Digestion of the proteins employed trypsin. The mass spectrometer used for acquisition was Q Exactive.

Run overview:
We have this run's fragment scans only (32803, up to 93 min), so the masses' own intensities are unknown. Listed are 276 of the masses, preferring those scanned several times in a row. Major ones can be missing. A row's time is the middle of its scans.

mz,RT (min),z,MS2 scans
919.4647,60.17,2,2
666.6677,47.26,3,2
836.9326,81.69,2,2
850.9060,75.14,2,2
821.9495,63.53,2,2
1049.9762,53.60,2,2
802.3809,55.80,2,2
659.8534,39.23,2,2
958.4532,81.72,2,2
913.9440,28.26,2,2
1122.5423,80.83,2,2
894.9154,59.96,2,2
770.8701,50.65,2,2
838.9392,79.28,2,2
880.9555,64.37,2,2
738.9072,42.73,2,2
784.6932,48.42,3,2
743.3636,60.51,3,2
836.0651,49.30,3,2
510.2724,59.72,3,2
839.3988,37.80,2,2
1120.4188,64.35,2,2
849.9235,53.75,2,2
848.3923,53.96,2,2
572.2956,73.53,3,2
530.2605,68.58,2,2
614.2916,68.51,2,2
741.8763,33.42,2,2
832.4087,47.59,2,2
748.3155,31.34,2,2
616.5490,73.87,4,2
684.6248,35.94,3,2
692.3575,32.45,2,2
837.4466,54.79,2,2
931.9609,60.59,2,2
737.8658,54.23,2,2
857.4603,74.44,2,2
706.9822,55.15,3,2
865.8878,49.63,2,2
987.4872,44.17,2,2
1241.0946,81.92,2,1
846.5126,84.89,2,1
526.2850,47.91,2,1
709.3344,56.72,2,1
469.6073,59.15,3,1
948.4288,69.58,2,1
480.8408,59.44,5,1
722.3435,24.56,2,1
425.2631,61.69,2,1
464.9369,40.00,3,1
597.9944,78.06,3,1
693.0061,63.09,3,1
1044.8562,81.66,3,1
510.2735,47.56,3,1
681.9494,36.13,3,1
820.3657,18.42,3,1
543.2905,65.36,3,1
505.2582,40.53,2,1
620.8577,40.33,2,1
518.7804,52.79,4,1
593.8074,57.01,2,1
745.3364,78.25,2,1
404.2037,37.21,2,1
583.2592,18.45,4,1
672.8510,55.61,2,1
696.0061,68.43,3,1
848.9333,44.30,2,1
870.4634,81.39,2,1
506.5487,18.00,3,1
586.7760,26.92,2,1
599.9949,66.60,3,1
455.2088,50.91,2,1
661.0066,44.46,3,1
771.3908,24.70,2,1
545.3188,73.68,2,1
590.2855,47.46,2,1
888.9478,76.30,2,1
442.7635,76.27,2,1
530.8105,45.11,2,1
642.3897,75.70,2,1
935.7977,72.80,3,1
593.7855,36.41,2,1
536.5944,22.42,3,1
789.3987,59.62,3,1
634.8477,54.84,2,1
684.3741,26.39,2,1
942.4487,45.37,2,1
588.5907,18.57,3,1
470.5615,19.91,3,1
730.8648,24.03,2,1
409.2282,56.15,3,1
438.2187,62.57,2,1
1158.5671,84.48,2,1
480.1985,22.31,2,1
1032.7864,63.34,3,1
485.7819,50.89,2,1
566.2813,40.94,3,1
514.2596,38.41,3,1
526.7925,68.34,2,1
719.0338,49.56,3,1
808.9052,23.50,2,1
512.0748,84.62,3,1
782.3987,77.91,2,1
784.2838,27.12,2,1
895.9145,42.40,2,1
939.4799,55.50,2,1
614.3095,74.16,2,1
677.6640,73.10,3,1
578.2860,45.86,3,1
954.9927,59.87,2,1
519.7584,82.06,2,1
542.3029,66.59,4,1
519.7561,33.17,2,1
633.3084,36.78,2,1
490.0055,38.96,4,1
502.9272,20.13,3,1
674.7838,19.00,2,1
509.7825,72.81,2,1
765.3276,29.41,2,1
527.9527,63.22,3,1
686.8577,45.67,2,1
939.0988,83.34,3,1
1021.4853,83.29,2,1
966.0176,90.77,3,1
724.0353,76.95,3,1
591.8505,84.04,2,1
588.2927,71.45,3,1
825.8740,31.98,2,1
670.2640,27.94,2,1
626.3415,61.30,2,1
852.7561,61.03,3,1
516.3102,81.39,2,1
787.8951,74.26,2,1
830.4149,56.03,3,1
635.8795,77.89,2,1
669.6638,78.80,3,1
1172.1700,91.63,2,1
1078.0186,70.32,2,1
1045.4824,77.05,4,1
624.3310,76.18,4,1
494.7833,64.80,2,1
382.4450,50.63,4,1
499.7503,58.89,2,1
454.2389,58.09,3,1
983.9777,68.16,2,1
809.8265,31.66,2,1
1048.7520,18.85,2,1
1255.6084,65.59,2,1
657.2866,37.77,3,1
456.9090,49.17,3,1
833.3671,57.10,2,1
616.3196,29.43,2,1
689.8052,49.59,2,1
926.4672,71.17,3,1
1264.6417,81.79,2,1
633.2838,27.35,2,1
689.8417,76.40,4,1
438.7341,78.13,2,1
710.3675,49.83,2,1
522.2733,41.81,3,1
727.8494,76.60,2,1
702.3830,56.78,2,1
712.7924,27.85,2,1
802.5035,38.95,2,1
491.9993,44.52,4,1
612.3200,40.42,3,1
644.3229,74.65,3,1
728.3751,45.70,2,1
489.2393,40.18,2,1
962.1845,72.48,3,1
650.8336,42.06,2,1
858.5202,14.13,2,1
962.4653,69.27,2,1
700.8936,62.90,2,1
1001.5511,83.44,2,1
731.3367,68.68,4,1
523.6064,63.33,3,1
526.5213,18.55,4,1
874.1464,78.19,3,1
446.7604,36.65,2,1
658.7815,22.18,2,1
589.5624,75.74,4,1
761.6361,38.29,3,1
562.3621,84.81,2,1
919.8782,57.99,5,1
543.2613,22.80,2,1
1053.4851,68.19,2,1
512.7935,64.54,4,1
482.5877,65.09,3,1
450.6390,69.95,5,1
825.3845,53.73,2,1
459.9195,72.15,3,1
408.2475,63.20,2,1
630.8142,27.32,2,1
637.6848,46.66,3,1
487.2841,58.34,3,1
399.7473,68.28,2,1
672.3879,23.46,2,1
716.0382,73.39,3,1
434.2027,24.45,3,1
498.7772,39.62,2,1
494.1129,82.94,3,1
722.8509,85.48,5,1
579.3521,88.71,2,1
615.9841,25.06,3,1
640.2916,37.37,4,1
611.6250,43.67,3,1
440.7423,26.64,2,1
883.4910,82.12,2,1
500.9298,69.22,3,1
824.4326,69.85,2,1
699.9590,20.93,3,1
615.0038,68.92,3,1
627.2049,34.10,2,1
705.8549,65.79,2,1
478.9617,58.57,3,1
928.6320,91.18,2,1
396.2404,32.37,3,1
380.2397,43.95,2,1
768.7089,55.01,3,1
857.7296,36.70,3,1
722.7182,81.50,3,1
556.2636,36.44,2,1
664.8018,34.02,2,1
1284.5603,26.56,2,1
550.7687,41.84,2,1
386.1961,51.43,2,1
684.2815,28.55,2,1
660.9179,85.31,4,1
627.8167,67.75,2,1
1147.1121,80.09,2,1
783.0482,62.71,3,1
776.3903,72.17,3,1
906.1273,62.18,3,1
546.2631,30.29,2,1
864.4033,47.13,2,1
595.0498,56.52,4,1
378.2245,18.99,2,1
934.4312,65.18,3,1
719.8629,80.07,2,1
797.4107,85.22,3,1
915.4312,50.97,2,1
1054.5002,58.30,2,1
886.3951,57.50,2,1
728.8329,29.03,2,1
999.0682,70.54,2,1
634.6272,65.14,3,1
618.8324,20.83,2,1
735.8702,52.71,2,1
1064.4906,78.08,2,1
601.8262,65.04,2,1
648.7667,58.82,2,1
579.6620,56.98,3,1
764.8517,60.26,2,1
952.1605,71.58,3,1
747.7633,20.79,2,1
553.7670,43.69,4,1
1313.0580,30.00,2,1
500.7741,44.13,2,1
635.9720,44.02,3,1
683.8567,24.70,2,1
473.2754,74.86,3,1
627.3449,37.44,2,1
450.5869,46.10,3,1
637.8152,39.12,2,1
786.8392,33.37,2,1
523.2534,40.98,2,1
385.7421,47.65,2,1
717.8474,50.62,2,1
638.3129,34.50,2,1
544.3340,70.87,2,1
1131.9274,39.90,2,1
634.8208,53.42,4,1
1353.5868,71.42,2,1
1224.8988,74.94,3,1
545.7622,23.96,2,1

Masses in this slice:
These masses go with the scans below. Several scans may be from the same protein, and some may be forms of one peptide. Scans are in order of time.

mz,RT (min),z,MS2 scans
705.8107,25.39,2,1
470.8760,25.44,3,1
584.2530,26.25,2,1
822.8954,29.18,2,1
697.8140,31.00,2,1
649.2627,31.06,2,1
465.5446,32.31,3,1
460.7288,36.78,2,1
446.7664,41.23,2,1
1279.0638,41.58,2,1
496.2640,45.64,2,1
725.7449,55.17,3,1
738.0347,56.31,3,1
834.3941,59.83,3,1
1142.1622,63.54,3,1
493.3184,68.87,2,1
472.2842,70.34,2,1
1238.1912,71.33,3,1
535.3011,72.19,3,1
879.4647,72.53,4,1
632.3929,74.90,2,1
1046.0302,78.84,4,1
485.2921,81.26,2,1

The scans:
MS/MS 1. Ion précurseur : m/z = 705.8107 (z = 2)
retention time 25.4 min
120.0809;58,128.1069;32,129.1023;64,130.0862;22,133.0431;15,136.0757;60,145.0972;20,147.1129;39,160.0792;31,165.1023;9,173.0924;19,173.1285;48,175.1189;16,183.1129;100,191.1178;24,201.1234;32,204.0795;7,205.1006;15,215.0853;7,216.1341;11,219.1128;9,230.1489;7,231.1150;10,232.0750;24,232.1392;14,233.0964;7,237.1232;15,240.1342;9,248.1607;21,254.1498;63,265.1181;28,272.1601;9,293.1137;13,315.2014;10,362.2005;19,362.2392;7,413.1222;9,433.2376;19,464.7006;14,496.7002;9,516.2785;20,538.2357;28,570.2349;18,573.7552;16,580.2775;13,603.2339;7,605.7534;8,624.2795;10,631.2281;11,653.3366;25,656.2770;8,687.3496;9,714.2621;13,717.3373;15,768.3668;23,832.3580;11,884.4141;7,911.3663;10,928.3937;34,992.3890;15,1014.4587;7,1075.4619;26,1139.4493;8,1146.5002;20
Labelled peaks: y1+ (147.1129), y2+ (248.1607), y3+ (362.2005), y4+ (433.2376), y5+ (580.2775), y6+ (717.3373), y7+ (832.3580), y8+ (992.3890), y8++ (496.7002), y9+ (1139.4493), y9++ (570.2349), y10++ (605.7534), y11++ (656.2770), b2+ (201.1234), b3+ (272.1601), y1-H2O+ (129.1023), y1-NH3+ (130.0862), y2-H2O+ (230.1489), y5-CH4SO+ (516.2785), y6-CH4SO+ (653.3366), y7-CH4SO+ (768.3668), y8-CH4SO+ (928.3937), y8-CH4SO++ (464.7006), y9-CH4SO+ (1075.4619), y9-CH4SO++ (538.2357), y10-CH4SO+ (1146.5002), y10-CH4SO++ (573.7552), y11-CH4SO++ (624.2795), b2-H2O+ (183.1129), b3-H2O+ (254.1498), a2+ (173.1285), int. TA-CO (145.0972), int. TA (173.0924), int. AF-CO (191.1178), int. AF (219.1128), int. C[Carbamidomethyl]DH (413.1222), imm(F) (120.0809), imm(C(cam)) (133.0431)
Sequence: VTAFC[Carbamidomethyl]DHM[Oxidation]ANTK [0.99]

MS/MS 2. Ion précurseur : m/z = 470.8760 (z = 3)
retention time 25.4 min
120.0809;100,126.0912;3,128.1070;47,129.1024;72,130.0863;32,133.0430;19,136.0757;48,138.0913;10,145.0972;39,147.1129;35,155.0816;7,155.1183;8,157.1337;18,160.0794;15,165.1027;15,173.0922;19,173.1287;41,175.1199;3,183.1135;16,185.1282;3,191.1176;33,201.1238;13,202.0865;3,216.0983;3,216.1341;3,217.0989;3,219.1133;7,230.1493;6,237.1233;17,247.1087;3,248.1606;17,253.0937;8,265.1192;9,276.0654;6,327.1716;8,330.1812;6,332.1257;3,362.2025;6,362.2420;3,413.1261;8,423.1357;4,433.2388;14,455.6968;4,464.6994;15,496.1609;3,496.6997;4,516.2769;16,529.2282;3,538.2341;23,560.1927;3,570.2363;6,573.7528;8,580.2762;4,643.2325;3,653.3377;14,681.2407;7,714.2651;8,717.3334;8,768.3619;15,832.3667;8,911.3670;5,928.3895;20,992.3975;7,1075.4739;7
The same neutral mass as scan 1, in a different charge state and at about the same time. Shared peaks include scan 1's y3+, y4+, y5+, y6+, y7+, y8+, y8++ and y9++.
Labelled peaks: y1+ (147.1129), y2+ (248.1606), y3+ (362.2025), y4+ (433.2388), y5+ (580.2762), y6+ (717.3334), y7+ (832.3667), y8+ (992.3975), y8++ (496.6997), y9++ (570.2363), b2+ (201.1238), y1-H2O+ (129.1024), y1-NH3+ (130.0863), y2-H2O+ (230.1493), y3-NH3++ (173.0922), y5-CH4SO+ (516.2769), y6-CH4SO+ (653.3377), y7-CH4SO+ (768.3619), y8-CH4SO+ (928.3895), y8-CH4SO++ (464.6994), y9-CH4SO++ (538.2341), b2-H2O+ (183.1135), a2+ (173.1287), int. C[Carbamidomethyl]DH (413.1261), int. FC[Carbamidomethyl]D (423.1357), int. FC[Carbamidomethyl]DH (560.1927), imm(F) (120.0809), imm(C(cam)) (133.0430)
Sequence: VTAFC[Carbamidomethyl]DHM[Oxidation]ANTK [0.99]

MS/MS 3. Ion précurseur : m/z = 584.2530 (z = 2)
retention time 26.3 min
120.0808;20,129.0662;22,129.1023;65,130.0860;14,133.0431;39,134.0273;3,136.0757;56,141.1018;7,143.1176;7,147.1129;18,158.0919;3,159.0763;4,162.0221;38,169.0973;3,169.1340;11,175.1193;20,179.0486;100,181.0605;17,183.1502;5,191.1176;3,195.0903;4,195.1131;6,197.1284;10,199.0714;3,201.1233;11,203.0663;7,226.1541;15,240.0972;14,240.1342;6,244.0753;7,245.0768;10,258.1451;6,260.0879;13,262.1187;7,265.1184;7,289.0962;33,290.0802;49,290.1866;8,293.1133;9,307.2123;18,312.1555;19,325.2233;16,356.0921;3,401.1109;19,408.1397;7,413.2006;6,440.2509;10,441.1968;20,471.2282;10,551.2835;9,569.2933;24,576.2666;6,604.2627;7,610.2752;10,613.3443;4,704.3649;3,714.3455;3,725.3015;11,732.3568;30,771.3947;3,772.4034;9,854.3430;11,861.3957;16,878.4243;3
Labelled peaks: y1+ (179.0486), b2+ (226.1541), b3+ (325.2233), b4+ (440.2509), b5+ (569.2933), b6+ (732.3568), b7+ (861.3957), y2-H2O+ (289.0962), y2-NH3+ (290.0802), b3-H2O+ (307.2123), b5-H2O+ (551.2835), b6-H2O+ (714.3455), a6+ (704.3649), int. PVD (312.1555), int. DEY (408.1397), int. PVDE (441.1968), int. PVDEY (604.2627), imm(C(cam)) (133.0431), imm(Y) (136.0757)
Sequence: KPVDEYEQC[Carbamidomethyl] [0.99]

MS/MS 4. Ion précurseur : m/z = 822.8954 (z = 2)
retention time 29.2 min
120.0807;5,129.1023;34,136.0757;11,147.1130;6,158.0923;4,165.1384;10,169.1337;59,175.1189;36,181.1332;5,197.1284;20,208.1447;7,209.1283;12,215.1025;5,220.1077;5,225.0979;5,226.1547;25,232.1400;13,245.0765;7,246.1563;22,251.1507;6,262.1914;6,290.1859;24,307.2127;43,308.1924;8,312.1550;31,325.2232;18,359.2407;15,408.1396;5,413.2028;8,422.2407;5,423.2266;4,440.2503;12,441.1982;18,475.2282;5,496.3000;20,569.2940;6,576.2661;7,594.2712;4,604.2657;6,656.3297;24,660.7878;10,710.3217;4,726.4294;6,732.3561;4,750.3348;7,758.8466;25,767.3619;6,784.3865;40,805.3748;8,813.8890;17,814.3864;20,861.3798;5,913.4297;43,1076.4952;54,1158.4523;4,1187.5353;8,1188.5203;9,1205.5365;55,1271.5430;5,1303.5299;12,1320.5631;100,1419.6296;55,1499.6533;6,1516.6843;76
Relative to scan 3, the neutral mass is about 477.28 Da heavier. Shared peaks include scan 3's b2+, b3+, b4+, b5+ and b6+. Moved by the same mass: scan 3's y1+ to 656.3297 (y5+ here).
Labelled peaks: y1+ (175.1189), y2+ (246.1563), y3+ (359.2407), y4+ (496.3000), y5+ (656.3297), y6+ (784.3865), y7+ (913.4297), y8+ (1076.4952), y9+ (1205.5365), y10+ (1320.5631), y10++ (660.7878), y11+ (1419.6296), y11++ (710.3217), y12+ (1516.6843), y12++ (758.8466), b2+ (226.1547), b3+ (325.2232), b4+ (440.2503), b5+ (569.2940), b6+ (732.3561), y1-NH3+ (158.0923), y6-NH3+ (767.3619), y9-H2O+ (1187.5353), y9-NH3+ (1188.5203), y9-H2O++ (594.2712), y10-NH3+ (1303.5299), y12-NH3+ (1499.6533), y12-NH3++ (750.3348), b2-H2O+ (208.1447), b2-NH3+ (209.1283), b3-H2O+ (307.2127), b4-H2O+ (422.2407), b4-NH3+ (423.2266), p-H2O++ (813.8890), p-NH3++ (814.3864), int. PV-CO (169.1337), int. PV (197.1284), int. VD (215.1025), int. DE (245.0765), int. HL (251.1507), int. PVD (312.1550), int. DEY (408.1396), int. PVDE (441.1982), int. PVDEY (604.2657), imm(Y) (136.0757)
Sequence: KPVDEYEQC[Carbamidomethyl]HLAR [0.99]

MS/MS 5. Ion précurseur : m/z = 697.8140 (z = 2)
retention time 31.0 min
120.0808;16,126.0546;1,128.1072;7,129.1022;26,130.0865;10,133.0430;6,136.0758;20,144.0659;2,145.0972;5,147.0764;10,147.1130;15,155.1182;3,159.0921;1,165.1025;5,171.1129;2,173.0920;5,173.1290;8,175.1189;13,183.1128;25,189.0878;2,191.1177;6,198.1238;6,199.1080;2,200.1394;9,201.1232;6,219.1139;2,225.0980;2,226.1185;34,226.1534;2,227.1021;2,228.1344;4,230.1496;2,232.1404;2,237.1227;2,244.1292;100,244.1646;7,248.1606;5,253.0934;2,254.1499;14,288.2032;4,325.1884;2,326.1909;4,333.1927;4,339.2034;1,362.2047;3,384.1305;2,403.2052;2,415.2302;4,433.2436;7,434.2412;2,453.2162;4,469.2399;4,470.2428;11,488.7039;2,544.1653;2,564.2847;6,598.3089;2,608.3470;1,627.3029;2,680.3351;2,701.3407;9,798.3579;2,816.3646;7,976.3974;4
Relative to scan 2, this peptide measures about 15.99 Da lighter. Shared peaks include that scan's b2+, y1+, y2+, y3+ and y4+. Moved by the same mass, divided by the ion's charge: scan 2's y5+ to 564.2847, y6+ to 701.3407, y7+ to 816.3646, y8+ to 976.3974, y8++ to 488.7039.
Labelled peaks: y1+ (147.1130), y2+ (248.1606), y3+ (362.2047), y4+ (433.2436), y5+ (564.2847), y6+ (701.3407), y7+ (816.3646), y8+ (976.3974), y8++ (488.7039), b2+ (201.1232), y1-H2O+ (129.1022), y1-NH3+ (130.0865), y2-H2O+ (230.1496), y4-H2O+ (415.2302), y7-H2O+ (798.3579), b2-H2O+ (183.1128), b3-H2O+ (254.1499), a2+ (173.1290), a3+ (244.1646), int. C[Carbamidomethyl]DHM (544.1653), imm(F) (120.0808), imm(C(cam)) (133.0430)
Sequence: VTAFC[Carbamidomethyl]DHMANTK [0.99]

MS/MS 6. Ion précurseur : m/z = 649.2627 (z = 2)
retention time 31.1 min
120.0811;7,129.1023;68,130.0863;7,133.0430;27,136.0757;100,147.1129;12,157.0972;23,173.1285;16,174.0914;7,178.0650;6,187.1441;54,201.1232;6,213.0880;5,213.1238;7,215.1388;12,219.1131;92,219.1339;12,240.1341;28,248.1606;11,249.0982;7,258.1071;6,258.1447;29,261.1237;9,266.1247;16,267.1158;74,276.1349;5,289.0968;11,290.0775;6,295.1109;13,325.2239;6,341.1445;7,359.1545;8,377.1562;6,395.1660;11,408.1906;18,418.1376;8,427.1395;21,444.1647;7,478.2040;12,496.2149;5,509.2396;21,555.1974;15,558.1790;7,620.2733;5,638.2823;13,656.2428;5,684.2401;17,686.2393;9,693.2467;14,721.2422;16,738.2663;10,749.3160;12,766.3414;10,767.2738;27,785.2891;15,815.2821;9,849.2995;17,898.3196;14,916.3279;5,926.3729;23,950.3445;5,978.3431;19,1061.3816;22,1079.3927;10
Labelled peaks: y2+ (219.1339), b2+ (295.1109), b5+ (721.2422), b6+ (849.2995), b7+ (978.3431), b8+ (1079.3927), y2-H2O+ (201.1232), b8-H2O+ (1061.3816), a2+ (267.1158), a5+ (693.2467), a7+ (950.3445), int. QET-H2O (341.1445), int. QET (359.1545), int. EHQ-H2O (377.1562), int. EHQ (395.1660), int. C[Carbamidomethyl]EH (427.1395), int. HQET (496.2149), int. C[Carbamidomethyl]EHQ (555.1974), int. MC[Carbamidomethyl]EH (558.1790), imm(C(cam)) (133.0430), imm(Y) (136.0757)
Sequence: YMC[Carbamidomethyl]EHQETIS [0.75]

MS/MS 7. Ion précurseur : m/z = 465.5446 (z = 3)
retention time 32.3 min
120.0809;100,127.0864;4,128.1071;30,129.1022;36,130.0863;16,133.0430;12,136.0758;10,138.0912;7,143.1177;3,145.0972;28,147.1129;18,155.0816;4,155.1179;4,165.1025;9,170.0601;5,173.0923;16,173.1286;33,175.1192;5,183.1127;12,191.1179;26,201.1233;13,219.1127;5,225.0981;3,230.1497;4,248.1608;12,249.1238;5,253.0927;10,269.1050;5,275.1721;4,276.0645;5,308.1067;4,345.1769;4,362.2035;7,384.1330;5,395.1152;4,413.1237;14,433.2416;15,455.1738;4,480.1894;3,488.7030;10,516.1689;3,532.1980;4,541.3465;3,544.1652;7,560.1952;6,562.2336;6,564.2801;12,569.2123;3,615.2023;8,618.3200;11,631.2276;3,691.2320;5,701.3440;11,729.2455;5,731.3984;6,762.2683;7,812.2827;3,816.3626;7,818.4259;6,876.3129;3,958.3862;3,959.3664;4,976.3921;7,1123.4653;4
The same neutral mass as scan 5, in a different charge state. Recurring here: that scan's y2+, y3+, y4+, y5+, y6+, y7+, y8+ and y8++.
Labelled peaks: y1+ (147.1129), y2+ (248.1608), y3+ (362.2035), y4+ (433.2416), y5+ (564.2801), y6+ (701.3440), y7+ (816.3626), y8+ (976.3921), y8++ (488.7030), y9+ (1123.4653), y9++ (562.2336), b2+ (201.1233), y1-H2O+ (129.1022), y1-NH3+ (130.0863), y2-H2O+ (230.1497), y3-NH3+ (345.1769), y3-NH3++ (173.0923), y8-H2O+ (958.3862), y8-NH3+ (959.3664), y8-NH3++ (480.1894), b2-H2O+ (183.1127), a2+ (173.1286), int. AF-CO (191.1179), int. AF (219.1127), int. DH-CO (225.0981), int. DH (253.0927), int. HM (269.1050), int. C[Carbamidomethyl]D (276.0645), int. FC[Carbamidomethyl] (308.1067), int. DHM (384.1330), int. C[Carbamidomethyl]DH (413.1237), int. DHMA (455.1738), int. C[Carbamidomethyl]DHM (544.1652), int. FC[Carbamidomethyl]DH (560.1952), imm(F) (120.0809), imm(C(cam)) (133.0430)
Sequence: VTAFC[Carbamidomethyl]DHMANTK [0.99]

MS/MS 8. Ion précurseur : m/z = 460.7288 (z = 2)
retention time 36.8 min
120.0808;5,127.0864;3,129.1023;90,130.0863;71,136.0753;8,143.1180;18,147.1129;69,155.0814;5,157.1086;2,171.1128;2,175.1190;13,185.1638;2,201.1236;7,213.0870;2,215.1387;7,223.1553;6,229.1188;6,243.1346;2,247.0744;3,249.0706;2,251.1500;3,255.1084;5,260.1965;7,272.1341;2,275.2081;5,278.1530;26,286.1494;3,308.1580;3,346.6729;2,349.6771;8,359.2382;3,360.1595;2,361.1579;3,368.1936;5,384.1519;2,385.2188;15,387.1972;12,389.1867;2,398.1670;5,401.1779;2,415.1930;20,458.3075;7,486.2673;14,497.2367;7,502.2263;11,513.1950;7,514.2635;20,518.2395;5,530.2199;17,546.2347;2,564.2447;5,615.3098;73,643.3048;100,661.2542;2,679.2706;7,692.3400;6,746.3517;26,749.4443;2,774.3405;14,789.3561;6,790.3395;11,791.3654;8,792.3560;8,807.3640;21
Labelled peaks: y1+ (147.1129), y2+ (278.1530), b2+ (272.1341), b3+ (385.2188), b4+ (514.2635), b5+ (643.3048), b6+ (774.3405), y1-H2O+ (129.1023), y1-NH3+ (130.0863), y3-H2O+ (389.1867), b2-NH3+ (255.1084), b3-NH3+ (368.1936), b4-NH3+ (497.2367), a4+ (486.2673), a5+ (615.3098), a6+ (746.3517), int. DL-CO (201.1236), int. LE-CO (215.1387), int. DL (229.1188), int. LE (243.1346)
Sequence: RDLEEMK [0.99]

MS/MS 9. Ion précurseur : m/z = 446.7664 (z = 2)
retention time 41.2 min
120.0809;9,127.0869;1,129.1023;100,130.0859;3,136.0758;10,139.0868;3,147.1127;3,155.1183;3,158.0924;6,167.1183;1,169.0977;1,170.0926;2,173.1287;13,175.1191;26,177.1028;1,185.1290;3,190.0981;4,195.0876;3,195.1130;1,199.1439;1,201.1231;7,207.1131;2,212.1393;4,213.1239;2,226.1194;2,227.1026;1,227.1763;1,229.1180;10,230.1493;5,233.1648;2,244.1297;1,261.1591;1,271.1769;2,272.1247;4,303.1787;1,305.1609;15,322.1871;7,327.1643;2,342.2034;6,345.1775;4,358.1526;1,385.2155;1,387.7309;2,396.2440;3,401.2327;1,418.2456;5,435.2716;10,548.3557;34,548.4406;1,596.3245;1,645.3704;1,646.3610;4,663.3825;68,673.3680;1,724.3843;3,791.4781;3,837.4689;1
Labelled peaks: y1+ (175.1191), y2+ (322.1871), y3+ (435.2716), y4+ (548.3557), y5+ (663.3825), y6+ (791.4781), y6++ (396.2440), b2+ (230.1493), b3+ (345.1775), y1-NH3+ (158.0924), y2-NH3+ (305.1609), y3-NH3+ (418.2456), y5-H2O+ (645.3704), y5-NH3+ (646.3610), y6-NH3++ (387.7309), b2-H2O+ (212.1393), b2-NH3+ (213.1239), b3-H2O+ (327.1643), int. DL-CO (201.1231), int. LL (227.1763), int. DL (229.1180), int. LF-CO (233.1648), int. KD (244.1297), int. LF (261.1591), int. DLL (342.2034), imm(F) (120.0809)
Sequence: TKDLLFR [0.99]

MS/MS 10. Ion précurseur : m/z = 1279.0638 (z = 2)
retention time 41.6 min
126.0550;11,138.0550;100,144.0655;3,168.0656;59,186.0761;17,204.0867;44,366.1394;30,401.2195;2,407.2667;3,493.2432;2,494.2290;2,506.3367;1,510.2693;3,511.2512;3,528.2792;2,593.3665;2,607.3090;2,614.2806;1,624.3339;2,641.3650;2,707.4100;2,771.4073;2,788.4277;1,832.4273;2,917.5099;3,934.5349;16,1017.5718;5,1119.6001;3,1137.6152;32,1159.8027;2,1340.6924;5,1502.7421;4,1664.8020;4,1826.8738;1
Labelled peaks: y3+ (407.2667), y4+ (506.3367), y5+ (593.3665), y6+ (707.4100), b5+ (528.2792), b6+ (641.3650), b7+ (788.4277), b5-H2O+ (510.2693), b5-NH3+ (511.2512), b6-NH3+ (624.3339), b7-NH3+ (771.4073), HexNAc fragment (138.0550), HexNAc fragment (144.0655), HexNAc-2H2O (168.0656), HexNAc-H2O (186.0761), HexNAc (204.0867), HexHexNAc (366.1394), Y0+ (934.5349), Y1+ (1137.6152), Y2+ (1340.6924), Y3+ (1502.7421), Y4+ (1664.8020), Y5+ (1826.8738)
Sequence: LN[Glycan:HexNAc4Hex5]NSVIFK [0.90]

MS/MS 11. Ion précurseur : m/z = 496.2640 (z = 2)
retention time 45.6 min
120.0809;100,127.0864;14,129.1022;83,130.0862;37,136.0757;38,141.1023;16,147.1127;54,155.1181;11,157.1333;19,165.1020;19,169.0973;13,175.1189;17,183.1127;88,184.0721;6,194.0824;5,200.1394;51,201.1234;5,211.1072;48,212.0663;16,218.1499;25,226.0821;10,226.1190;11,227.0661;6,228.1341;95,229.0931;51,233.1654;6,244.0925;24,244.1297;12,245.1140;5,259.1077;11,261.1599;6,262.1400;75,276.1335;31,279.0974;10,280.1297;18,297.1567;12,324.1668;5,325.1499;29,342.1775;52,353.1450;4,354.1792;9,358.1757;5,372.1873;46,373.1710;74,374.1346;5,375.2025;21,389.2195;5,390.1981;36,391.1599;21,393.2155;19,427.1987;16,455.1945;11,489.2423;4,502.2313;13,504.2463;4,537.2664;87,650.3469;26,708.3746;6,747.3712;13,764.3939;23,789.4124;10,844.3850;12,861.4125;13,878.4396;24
Labelled peaks: y1+ (147.1127), y2+ (262.1400), y3+ (390.1981), y4+ (537.2664), y5+ (650.3469), y6+ (764.3939), y7+ (878.4396), b2+ (228.1341), b3+ (342.1775), y1-H2O+ (129.1022), y1-NH3+ (130.0862), y2-H2O+ (244.1297), y2-NH3+ (245.1140), y3-H2O+ (372.1873), y3-NH3+ (373.1710), y6-NH3+ (747.3712), y7-NH3+ (861.4125), b2-NH3+ (211.1072), b3-H2O+ (324.1668), b3-NH3+ (325.1499), a2+ (200.1394), int. NN (229.0931), int. LF-CO (233.1654), int. QD (244.0925), int. LF (261.1599), int. FQ (276.1335), int. NLF (375.2025), int. LFQ (389.2195), int. FQD (391.1599), int. NNLF (489.2423), int. LFQD (504.2463), imm(F) (120.0809)
Sequence: LNNLFQDK [0.99]

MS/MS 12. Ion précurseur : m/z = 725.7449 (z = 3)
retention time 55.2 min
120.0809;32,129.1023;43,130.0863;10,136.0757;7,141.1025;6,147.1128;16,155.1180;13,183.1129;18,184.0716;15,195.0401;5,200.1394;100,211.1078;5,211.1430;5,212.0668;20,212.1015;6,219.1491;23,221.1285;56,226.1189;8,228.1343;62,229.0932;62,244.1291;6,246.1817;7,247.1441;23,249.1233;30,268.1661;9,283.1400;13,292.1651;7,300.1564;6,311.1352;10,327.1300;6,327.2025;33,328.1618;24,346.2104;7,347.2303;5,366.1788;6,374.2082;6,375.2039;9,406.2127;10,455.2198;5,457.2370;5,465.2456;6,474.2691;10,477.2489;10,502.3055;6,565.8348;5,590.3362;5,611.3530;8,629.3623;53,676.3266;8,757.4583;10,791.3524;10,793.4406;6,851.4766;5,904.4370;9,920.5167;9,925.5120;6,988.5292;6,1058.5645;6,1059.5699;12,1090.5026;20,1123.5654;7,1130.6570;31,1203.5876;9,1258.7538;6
Labelled peaks: y1+ (147.1128), y2+ (246.1817), y3+ (347.2303), y6+ (629.3623), y7+ (757.4583), y8+ (920.5167), y10+ (1130.6570), y10++ (565.8348), y11+ (1258.7538), y15++ (851.4766), b2+ (228.1343), b3+ (327.2025), b4+ (474.2691), y1-H2O+ (129.1023), y1-NH3+ (130.0863), y6-H2O+ (611.3530), y14-NH3++ (793.4406), b2-NH3+ (211.1078), a2+ (200.1394), int. PI (211.1430), int. VF-CO (219.1491), int. DK (244.1291), int. VF (247.1441), int. PGQ (283.1400), int. YK (292.1651), int. VFV (346.2104), int. PIY (374.2082), int. FVQ (375.2039), int. KPIY (502.3055), imm(F) (120.0809), imm(Y) (136.0757)
Sequence: NLVFVQTDKPIYKPGQTVK [0.99]

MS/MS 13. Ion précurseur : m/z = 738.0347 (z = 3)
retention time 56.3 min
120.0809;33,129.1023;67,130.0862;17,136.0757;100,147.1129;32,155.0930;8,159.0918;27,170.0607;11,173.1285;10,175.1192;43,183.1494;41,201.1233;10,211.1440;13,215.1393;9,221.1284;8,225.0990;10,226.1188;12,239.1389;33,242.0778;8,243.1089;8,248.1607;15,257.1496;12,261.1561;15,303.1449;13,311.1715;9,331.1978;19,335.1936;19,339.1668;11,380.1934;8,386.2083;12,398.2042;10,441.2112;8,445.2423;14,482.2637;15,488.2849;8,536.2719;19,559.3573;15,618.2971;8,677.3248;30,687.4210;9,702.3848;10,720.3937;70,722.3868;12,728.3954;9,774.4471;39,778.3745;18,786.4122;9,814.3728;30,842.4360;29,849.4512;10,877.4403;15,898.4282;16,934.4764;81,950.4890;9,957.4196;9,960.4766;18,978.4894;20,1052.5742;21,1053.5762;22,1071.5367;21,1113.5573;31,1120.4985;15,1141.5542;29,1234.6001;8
Labelled peaks: y1+ (175.1192), y5+ (559.3573), y6+ (687.4210), y7+ (774.4471), y8+ (934.4764), y9+ (1071.5367), y9++ (536.2719), y10+ (1234.6001), b5+ (677.3248), b5++ (339.1668), b6+ (778.3745), b7+ (877.4403), b8+ (978.4894), b9+ (1141.5542), b2-NH3+ (303.1449), b8-H2O+ (960.4766), a7+ (849.4512), a8+ (950.4890), a9+ (1113.5573), imm(Y) (136.0757)
Sequence: YRLEDTVTYHC[Carbamidomethyl]SQGLTLR [0.99]

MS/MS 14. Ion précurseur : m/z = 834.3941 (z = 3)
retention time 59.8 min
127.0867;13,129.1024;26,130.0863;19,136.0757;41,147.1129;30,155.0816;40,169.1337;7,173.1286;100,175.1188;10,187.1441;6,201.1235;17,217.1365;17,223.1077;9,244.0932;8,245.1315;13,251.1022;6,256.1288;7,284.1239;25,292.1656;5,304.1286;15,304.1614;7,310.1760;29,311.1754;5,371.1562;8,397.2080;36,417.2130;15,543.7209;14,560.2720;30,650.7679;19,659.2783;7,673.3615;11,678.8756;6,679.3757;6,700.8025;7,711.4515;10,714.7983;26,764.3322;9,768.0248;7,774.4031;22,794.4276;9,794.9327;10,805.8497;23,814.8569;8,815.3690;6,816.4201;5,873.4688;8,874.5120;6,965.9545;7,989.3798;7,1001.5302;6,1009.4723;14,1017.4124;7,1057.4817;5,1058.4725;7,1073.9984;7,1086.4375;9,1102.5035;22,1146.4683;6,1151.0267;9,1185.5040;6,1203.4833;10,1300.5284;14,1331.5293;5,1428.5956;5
Labelled peaks: y1+ (147.1129), y2+ (310.1760), y3+ (397.2080), y4+ (560.2720), y5+ (673.3615), y6+ (774.4031), y7+ (873.4688), y8+ (1001.5302), y16++ (965.9545), y17++ (1009.4723), y18++ (1073.9984), y19++ (1102.5035), y20++ (1151.0267), b2+ (201.1235), b15++ (814.8569), y1-H2O+ (129.1024), y1-NH3+ (130.0863), y2-H2O+ (292.1656), b15-H2O++ (805.8497), a2+ (173.1286), int. PG-CO (127.0867), int. PG (155.0816), int. YS-CO (223.1077), int. DQ (244.0932), int. YS (251.1022), int. PGE (284.1239), int. PGES (371.1562), imm(Y) (136.0757)
Sequence: SLPGESGEEREDVDQVTLYSYK [0.99]

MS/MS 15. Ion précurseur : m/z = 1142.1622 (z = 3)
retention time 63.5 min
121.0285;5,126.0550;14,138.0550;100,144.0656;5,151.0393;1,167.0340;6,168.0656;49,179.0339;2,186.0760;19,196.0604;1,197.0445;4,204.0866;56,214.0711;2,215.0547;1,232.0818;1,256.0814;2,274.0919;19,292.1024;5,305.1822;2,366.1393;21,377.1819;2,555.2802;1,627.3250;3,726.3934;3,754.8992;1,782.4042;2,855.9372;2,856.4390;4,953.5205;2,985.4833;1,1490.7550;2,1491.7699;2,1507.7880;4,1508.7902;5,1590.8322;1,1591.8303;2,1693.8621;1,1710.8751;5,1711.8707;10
Labelled peaks: y3+ (305.1822), y5+ (555.2802), y7+ (782.4042), b3+ (377.1819), b5+ (627.3250), b6+ (726.3934), b8+ (953.5205), HexNAc fragment (138.0550), HexNAc fragment (144.0656), HexNAc-2H2O (168.0656), HexNAc-H2O (186.0760), HexNAc (204.0866), HexHexNAc (366.1393), Y1++ (855.9372), Y0+ (1507.7880), Y1+ (1710.8751), Y1++ 13C (856.4390), Y0+ 13C (1508.7902), Y1+ 13C (1711.8707)
Sequence: TFQIHVNISYTGK, glycosylated (about 1915 Da of glycan, composition uncertain), taking the precursor as the M+2 isotope peak [0.90]

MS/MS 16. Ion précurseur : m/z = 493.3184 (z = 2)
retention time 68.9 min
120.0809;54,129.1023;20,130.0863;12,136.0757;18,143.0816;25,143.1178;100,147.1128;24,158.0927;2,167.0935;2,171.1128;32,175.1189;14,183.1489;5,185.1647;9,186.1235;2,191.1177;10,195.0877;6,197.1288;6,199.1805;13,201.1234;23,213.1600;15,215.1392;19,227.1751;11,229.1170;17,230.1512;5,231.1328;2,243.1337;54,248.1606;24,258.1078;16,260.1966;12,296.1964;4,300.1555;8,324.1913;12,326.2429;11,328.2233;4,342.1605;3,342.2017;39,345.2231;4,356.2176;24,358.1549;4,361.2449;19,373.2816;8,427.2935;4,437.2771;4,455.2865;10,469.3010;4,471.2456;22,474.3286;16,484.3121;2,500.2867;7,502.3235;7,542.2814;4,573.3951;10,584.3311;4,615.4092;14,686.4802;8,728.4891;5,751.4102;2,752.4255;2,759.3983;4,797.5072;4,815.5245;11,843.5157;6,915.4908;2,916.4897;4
Labelled peaks: y1+ (147.1128), y2+ (248.1606), y3+ (361.2449), y4+ (474.3286), y5+ (573.3951), y6+ (686.4802), y7+ (815.5245), b2+ (171.1128), b3+ (300.1555), y1-H2O+ (129.1023), y1-NH3+ (130.0863), y2-H2O+ (230.1512), y2-NH3+ (231.1328), y7-H2O+ (797.5072), a2+ (143.1178), p-H2O++ (484.3121), int. VEL-H2O (324.1913), int. LVL (326.2429), int. LLT (328.2233), int. VEL (342.2017), int. VLLT (427.2935), int. ELVL (455.2865)
Sequence: AVELVLLTK [0.99]

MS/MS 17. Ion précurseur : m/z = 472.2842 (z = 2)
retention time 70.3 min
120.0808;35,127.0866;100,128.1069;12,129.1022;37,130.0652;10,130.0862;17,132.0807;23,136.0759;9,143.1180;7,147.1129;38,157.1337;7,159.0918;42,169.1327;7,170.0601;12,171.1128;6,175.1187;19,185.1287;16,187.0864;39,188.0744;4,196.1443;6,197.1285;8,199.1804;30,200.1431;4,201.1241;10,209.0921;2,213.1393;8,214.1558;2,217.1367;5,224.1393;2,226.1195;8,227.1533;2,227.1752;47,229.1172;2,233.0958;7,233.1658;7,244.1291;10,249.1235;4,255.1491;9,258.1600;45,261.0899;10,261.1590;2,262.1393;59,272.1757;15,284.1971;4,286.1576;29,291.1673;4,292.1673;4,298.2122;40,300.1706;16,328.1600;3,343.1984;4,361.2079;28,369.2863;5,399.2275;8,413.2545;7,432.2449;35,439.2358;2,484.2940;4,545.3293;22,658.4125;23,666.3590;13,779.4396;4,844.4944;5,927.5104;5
Labelled peaks: y1+ (147.1129), y2+ (262.1393), y3+ (361.2079), y4+ (432.2449), y5+ (545.3293), y6+ (658.4125), y7+ (844.4944), b2+ (286.1576), y1-H2O+ (129.1022), y1-NH3+ (130.0862), y2-H2O+ (244.1291), y3-H2O+ (343.1984), b7-H2O+ (779.4396), a2+ (258.1600), int. LAV (284.1971), int. LLA (298.2122), int. WLL (413.2545), int. WLLA (484.2940), imm(W) (159.0918)
Sequence: VWLLAVDK [0.99]

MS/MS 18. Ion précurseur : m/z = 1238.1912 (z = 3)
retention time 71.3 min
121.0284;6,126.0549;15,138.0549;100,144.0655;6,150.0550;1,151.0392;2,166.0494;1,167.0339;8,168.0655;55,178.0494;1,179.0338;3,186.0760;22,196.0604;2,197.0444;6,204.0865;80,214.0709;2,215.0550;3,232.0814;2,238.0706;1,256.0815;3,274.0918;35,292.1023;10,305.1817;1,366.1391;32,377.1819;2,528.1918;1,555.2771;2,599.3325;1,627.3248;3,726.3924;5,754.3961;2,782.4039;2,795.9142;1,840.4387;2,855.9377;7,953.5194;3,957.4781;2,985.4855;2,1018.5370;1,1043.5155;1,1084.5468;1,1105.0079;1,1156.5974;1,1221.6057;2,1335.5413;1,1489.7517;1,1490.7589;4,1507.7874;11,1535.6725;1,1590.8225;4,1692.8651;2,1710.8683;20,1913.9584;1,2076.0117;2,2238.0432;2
Labelled peaks: y3+ (305.1817), y5+ (555.2771), y7+ (782.4039), y9+ (1018.5370), b3+ (377.1819), b5+ (627.3248), b6+ (726.3924), b7+ (840.4387), b8+ (953.5194), a5+ (599.3325), HexNAc fragment (138.0549), HexNAc fragment (144.0655), HexNAc-2H2O (168.0655), HexNAc-H2O (186.0760), HexNAc (204.0865), NeuAc-H2O (274.0918), NeuAc (292.1023), HexHexNAc (366.1391), Hex2HexNAc (528.1918), Y0++ (754.3961), Y1++ (855.9377), Y2++ (957.4781), Y0+ (1507.7874), Y1+ (1710.8683), Y2+ (1913.9584), Y3+ (2076.0117), Y4+ (2238.0432)
Sequence: TFQIHVN[Glycan:HexNAc4Hex5NeuAc2]ISYTGK [0.90]

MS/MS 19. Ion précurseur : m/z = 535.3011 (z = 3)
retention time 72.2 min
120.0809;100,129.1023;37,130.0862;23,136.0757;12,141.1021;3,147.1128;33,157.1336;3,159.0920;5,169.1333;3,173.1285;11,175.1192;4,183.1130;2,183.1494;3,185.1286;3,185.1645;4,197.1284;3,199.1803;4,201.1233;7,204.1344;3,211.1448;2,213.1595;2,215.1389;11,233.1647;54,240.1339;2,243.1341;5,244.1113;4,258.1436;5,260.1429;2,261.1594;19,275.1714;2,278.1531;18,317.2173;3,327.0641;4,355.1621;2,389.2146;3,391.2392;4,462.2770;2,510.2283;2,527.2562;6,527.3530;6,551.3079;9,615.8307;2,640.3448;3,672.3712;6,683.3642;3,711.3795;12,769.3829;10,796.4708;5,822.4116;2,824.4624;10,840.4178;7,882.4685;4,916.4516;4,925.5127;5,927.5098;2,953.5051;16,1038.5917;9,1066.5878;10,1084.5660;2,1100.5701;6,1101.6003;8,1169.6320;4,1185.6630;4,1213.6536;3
Labelled peaks: y1+ (147.1128), y2+ (278.1531), y3+ (391.2392), y4+ (462.2770), y10+ (1101.6003), y10++ (551.3079), y11++ (615.8307), y12++ (672.3712), b2+ (261.1594), b11+ (1213.6536), y1-H2O+ (129.1023), y1-NH3+ (130.0862), y2-H2O+ (260.1429), a2+ (233.1647), a11+ (1185.6630), int. IA-CO (157.1336), int. IA (185.1286), int. LE-CO (215.1389), int. LE (243.1341), int. PSRAD (527.2562), int. PSRADI (640.3448), imm(F) (120.0809)
Sequence: LFLEPSRADIALMK [0.99]

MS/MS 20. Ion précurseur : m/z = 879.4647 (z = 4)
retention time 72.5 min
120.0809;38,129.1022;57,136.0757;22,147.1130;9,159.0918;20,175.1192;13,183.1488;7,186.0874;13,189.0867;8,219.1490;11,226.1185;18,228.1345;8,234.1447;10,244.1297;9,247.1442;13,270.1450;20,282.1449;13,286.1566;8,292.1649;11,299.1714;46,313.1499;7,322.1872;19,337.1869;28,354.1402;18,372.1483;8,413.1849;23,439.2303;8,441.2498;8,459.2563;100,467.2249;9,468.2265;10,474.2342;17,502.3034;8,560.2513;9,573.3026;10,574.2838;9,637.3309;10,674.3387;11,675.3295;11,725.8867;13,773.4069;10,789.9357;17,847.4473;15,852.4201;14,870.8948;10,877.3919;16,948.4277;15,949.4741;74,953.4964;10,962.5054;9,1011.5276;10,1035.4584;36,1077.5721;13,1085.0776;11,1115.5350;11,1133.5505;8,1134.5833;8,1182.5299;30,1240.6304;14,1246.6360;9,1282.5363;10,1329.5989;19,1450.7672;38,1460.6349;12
Labelled peaks: y1+ (175.1192), y2+ (322.1872), y3++ (226.1185), y5+ (637.3309), y7+ (852.4201), y8+ (949.4741), y9+ (1077.5721), y10+ (1240.6304), y12+ (1450.7672), y12++ (725.8867), y13++ (789.9357), y14++ (847.4473), y17++ (1011.5276), y18++ (1085.0776), b2+ (189.0867), b4+ (474.2342), b5+ (573.3026), b10+ (1133.5505), b11+ (1246.6360), y16-NH3++ (953.4964), b3-H2O+ (270.1450), b10-H2O+ (1115.5350), int. VF-CO (219.1490), int. VQ (228.1345), int. KN[Deamidated] (244.1297), int. VF (247.1442), int. VW (286.1566), int. YK (292.1649), int. PSQ (313.1499), int. KPIY (502.3034), imm(F) (120.0809), imm(Y) (136.0757), imm(W) (159.0918)
Sequence: STVWVKN[Deamidated]TESIVFVQTDKPIYKPSQSVEFR picked at isotope +1 [0.90]

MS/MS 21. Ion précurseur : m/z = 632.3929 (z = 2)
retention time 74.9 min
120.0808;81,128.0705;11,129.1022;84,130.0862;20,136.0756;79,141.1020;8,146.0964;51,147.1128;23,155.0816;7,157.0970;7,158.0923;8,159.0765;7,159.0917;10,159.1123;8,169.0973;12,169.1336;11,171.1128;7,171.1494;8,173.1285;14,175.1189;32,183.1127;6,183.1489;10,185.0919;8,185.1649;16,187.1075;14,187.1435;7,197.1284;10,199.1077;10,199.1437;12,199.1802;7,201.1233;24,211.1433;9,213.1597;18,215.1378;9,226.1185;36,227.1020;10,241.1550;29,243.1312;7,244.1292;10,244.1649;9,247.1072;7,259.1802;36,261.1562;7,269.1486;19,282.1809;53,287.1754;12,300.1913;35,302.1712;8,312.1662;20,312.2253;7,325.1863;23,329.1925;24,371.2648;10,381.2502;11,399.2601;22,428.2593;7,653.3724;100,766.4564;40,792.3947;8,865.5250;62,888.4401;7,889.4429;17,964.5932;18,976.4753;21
Labelled peaks: y1+ (175.1189), y3+ (329.1925), y4+ (428.2593), y6+ (653.3724), y7+ (766.4564), y8+ (865.5250), y9+ (964.5932), b2+ (187.1075), b3+ (300.1913), b4+ (399.2601), y1-NH3+ (158.0923), y3-NH3+ (312.1662), b2-H2O+ (169.0973), b3-H2O+ (282.1809), b4-H2O+ (381.2502), a2+ (159.1123), a4+ (371.2648), int. LVV (312.2253), int. PQV (325.1863)
Sequence: VSLVVLPQVPGR [0.99]

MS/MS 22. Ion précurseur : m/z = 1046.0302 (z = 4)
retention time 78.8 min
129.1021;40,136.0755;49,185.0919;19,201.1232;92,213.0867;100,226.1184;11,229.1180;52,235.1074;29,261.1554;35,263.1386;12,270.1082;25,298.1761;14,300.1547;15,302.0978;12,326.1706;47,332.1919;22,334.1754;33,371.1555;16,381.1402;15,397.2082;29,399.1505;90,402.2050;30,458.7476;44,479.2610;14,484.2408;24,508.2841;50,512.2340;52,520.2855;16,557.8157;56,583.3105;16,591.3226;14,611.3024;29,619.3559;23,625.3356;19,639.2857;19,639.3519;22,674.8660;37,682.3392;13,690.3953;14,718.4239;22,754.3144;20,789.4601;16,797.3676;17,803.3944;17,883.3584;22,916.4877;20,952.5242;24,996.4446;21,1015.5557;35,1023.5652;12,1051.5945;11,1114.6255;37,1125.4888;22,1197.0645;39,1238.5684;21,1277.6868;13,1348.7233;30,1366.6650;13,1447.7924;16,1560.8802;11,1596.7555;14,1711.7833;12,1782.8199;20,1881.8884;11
Labelled peaks: y2+ (261.1554), y3+ (332.1919), y4+ (479.2610), y5+ (639.2857), y6+ (754.3144), y7+ (883.3584), y8+ (996.4446), y9+ (1125.4888), y10+ (1238.5684), y11+ (1366.6650), y13+ (1596.7555), y14+ (1711.7833), y15+ (1782.8199), y16+ (1881.8884), y21++ (1197.0645), b2+ (229.1180), b3+ (326.1706), y1-H2O+ (129.1021), a2+ (201.1232), a3+ (298.1761), int. PDG (270.1082), int. DIA (300.1547), int. DGE (302.0978), int. VYA (334.1754), int. PDIA (397.2082), int. PDGE (399.1505), int. PDGEI (512.2340), int. PTAHL (520.2855), int. PDGEIV (611.3024), int. PTAHLV (619.3559), imm(Y) (136.0755)
Sequence: VEPDIAPTAHLVVYAVLPDGEIVADTEKLEIEDC[Carbamidomethyl]FANK [0.90]

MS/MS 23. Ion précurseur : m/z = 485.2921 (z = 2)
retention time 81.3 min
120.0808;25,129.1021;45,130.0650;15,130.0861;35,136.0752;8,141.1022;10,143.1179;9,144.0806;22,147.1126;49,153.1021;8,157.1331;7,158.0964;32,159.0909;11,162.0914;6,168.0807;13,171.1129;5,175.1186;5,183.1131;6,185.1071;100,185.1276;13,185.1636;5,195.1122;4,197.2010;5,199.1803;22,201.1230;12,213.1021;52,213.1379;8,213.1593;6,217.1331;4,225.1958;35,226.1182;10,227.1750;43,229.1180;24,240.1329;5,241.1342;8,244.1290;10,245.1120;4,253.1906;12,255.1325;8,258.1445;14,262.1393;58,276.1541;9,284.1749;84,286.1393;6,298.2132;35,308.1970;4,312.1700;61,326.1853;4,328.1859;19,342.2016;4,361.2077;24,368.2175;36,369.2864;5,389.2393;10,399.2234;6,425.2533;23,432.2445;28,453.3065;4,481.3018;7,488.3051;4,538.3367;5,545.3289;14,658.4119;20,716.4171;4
Against scan 17, this peptide measures about 26.02 Da heavier. Shared peaks include that scan's y1+, y2+, y3+, y4+, y5+ and y6+. Shifted by that mass: scan 17's b2+ to 312.1700.
Labelled peaks: y1+ (147.1126), y2+ (262.1393), y3+ (361.2077), y4+ (432.2445), y5+ (545.3289), y6+ (658.4119), b2+ (312.1700), b3+ (425.2533), b4+ (538.3367), y1-H2O+ (129.1021), y1-NH3+ (130.0861), y2-H2O+ (244.1290), y2-NH3+ (245.1120), a2+ (284.1749), int. AVD (286.1393), int. LLA (298.2132), int. LAVD (399.2234), imm(W) (159.0909)
Sequence: [Delta:H(2)C(2)]-VWLLAVDK [0.90]

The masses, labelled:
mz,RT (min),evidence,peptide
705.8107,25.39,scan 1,VTAFC[Carbamidomethyl]DHM[Oxidation]ANTK
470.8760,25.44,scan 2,VTAFC[Carbamidomethyl]DHM[Oxidation]ANTK
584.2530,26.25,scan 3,KPVDEYEQC[Carbamidomethyl]
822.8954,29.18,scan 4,KPVDEYEQC[Carbamidomethyl]HLAR
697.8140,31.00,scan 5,VTAFC[Carbamidomethyl]DHMANTK
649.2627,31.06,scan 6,YMC[Carbamidomethyl]EHQETIS (uncertain)
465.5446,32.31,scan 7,VTAFC[Carbamidomethyl]DHMANTK
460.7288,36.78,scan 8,RDLEEMK
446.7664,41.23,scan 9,TKDLLFR
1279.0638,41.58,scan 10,LN[Glycan:HexNAc4Hex5]NSVIFK
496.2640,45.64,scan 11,LNNLFQDK
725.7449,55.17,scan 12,NLVFVQTDKPIYKPGQTVK
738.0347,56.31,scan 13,YRLEDTVTYHC[Carbamidomethyl]SQGLTLR
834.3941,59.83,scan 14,SLPGESGEEREDVDQVTLYSYK
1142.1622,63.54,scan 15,"TFQIHVNISYTGK with an N-glycan of about 1915 Da, composition not settled, taking the precursor as the M+2 isotope peak"
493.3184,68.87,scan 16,AVELVLLTK
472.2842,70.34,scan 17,VWLLAVDK
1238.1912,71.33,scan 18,TFQIHVN[Glycan:HexNAc4Hex5NeuAc2]ISYTGK
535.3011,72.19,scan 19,LFLEPSRADIALMK
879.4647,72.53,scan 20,STVWVKN[Deamidated]TESIVFVQTDKPIYKPSQSVEFR picked at isotope +1
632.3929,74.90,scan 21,VSLVVLPQVPGR
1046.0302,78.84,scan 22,VEPDIAPTAHLVVYAVLPDGEIVADTEKLEIEDC[Carbamidomethyl]FANK
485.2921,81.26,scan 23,[Delta:H(2)C(2)]-VWLLAVDK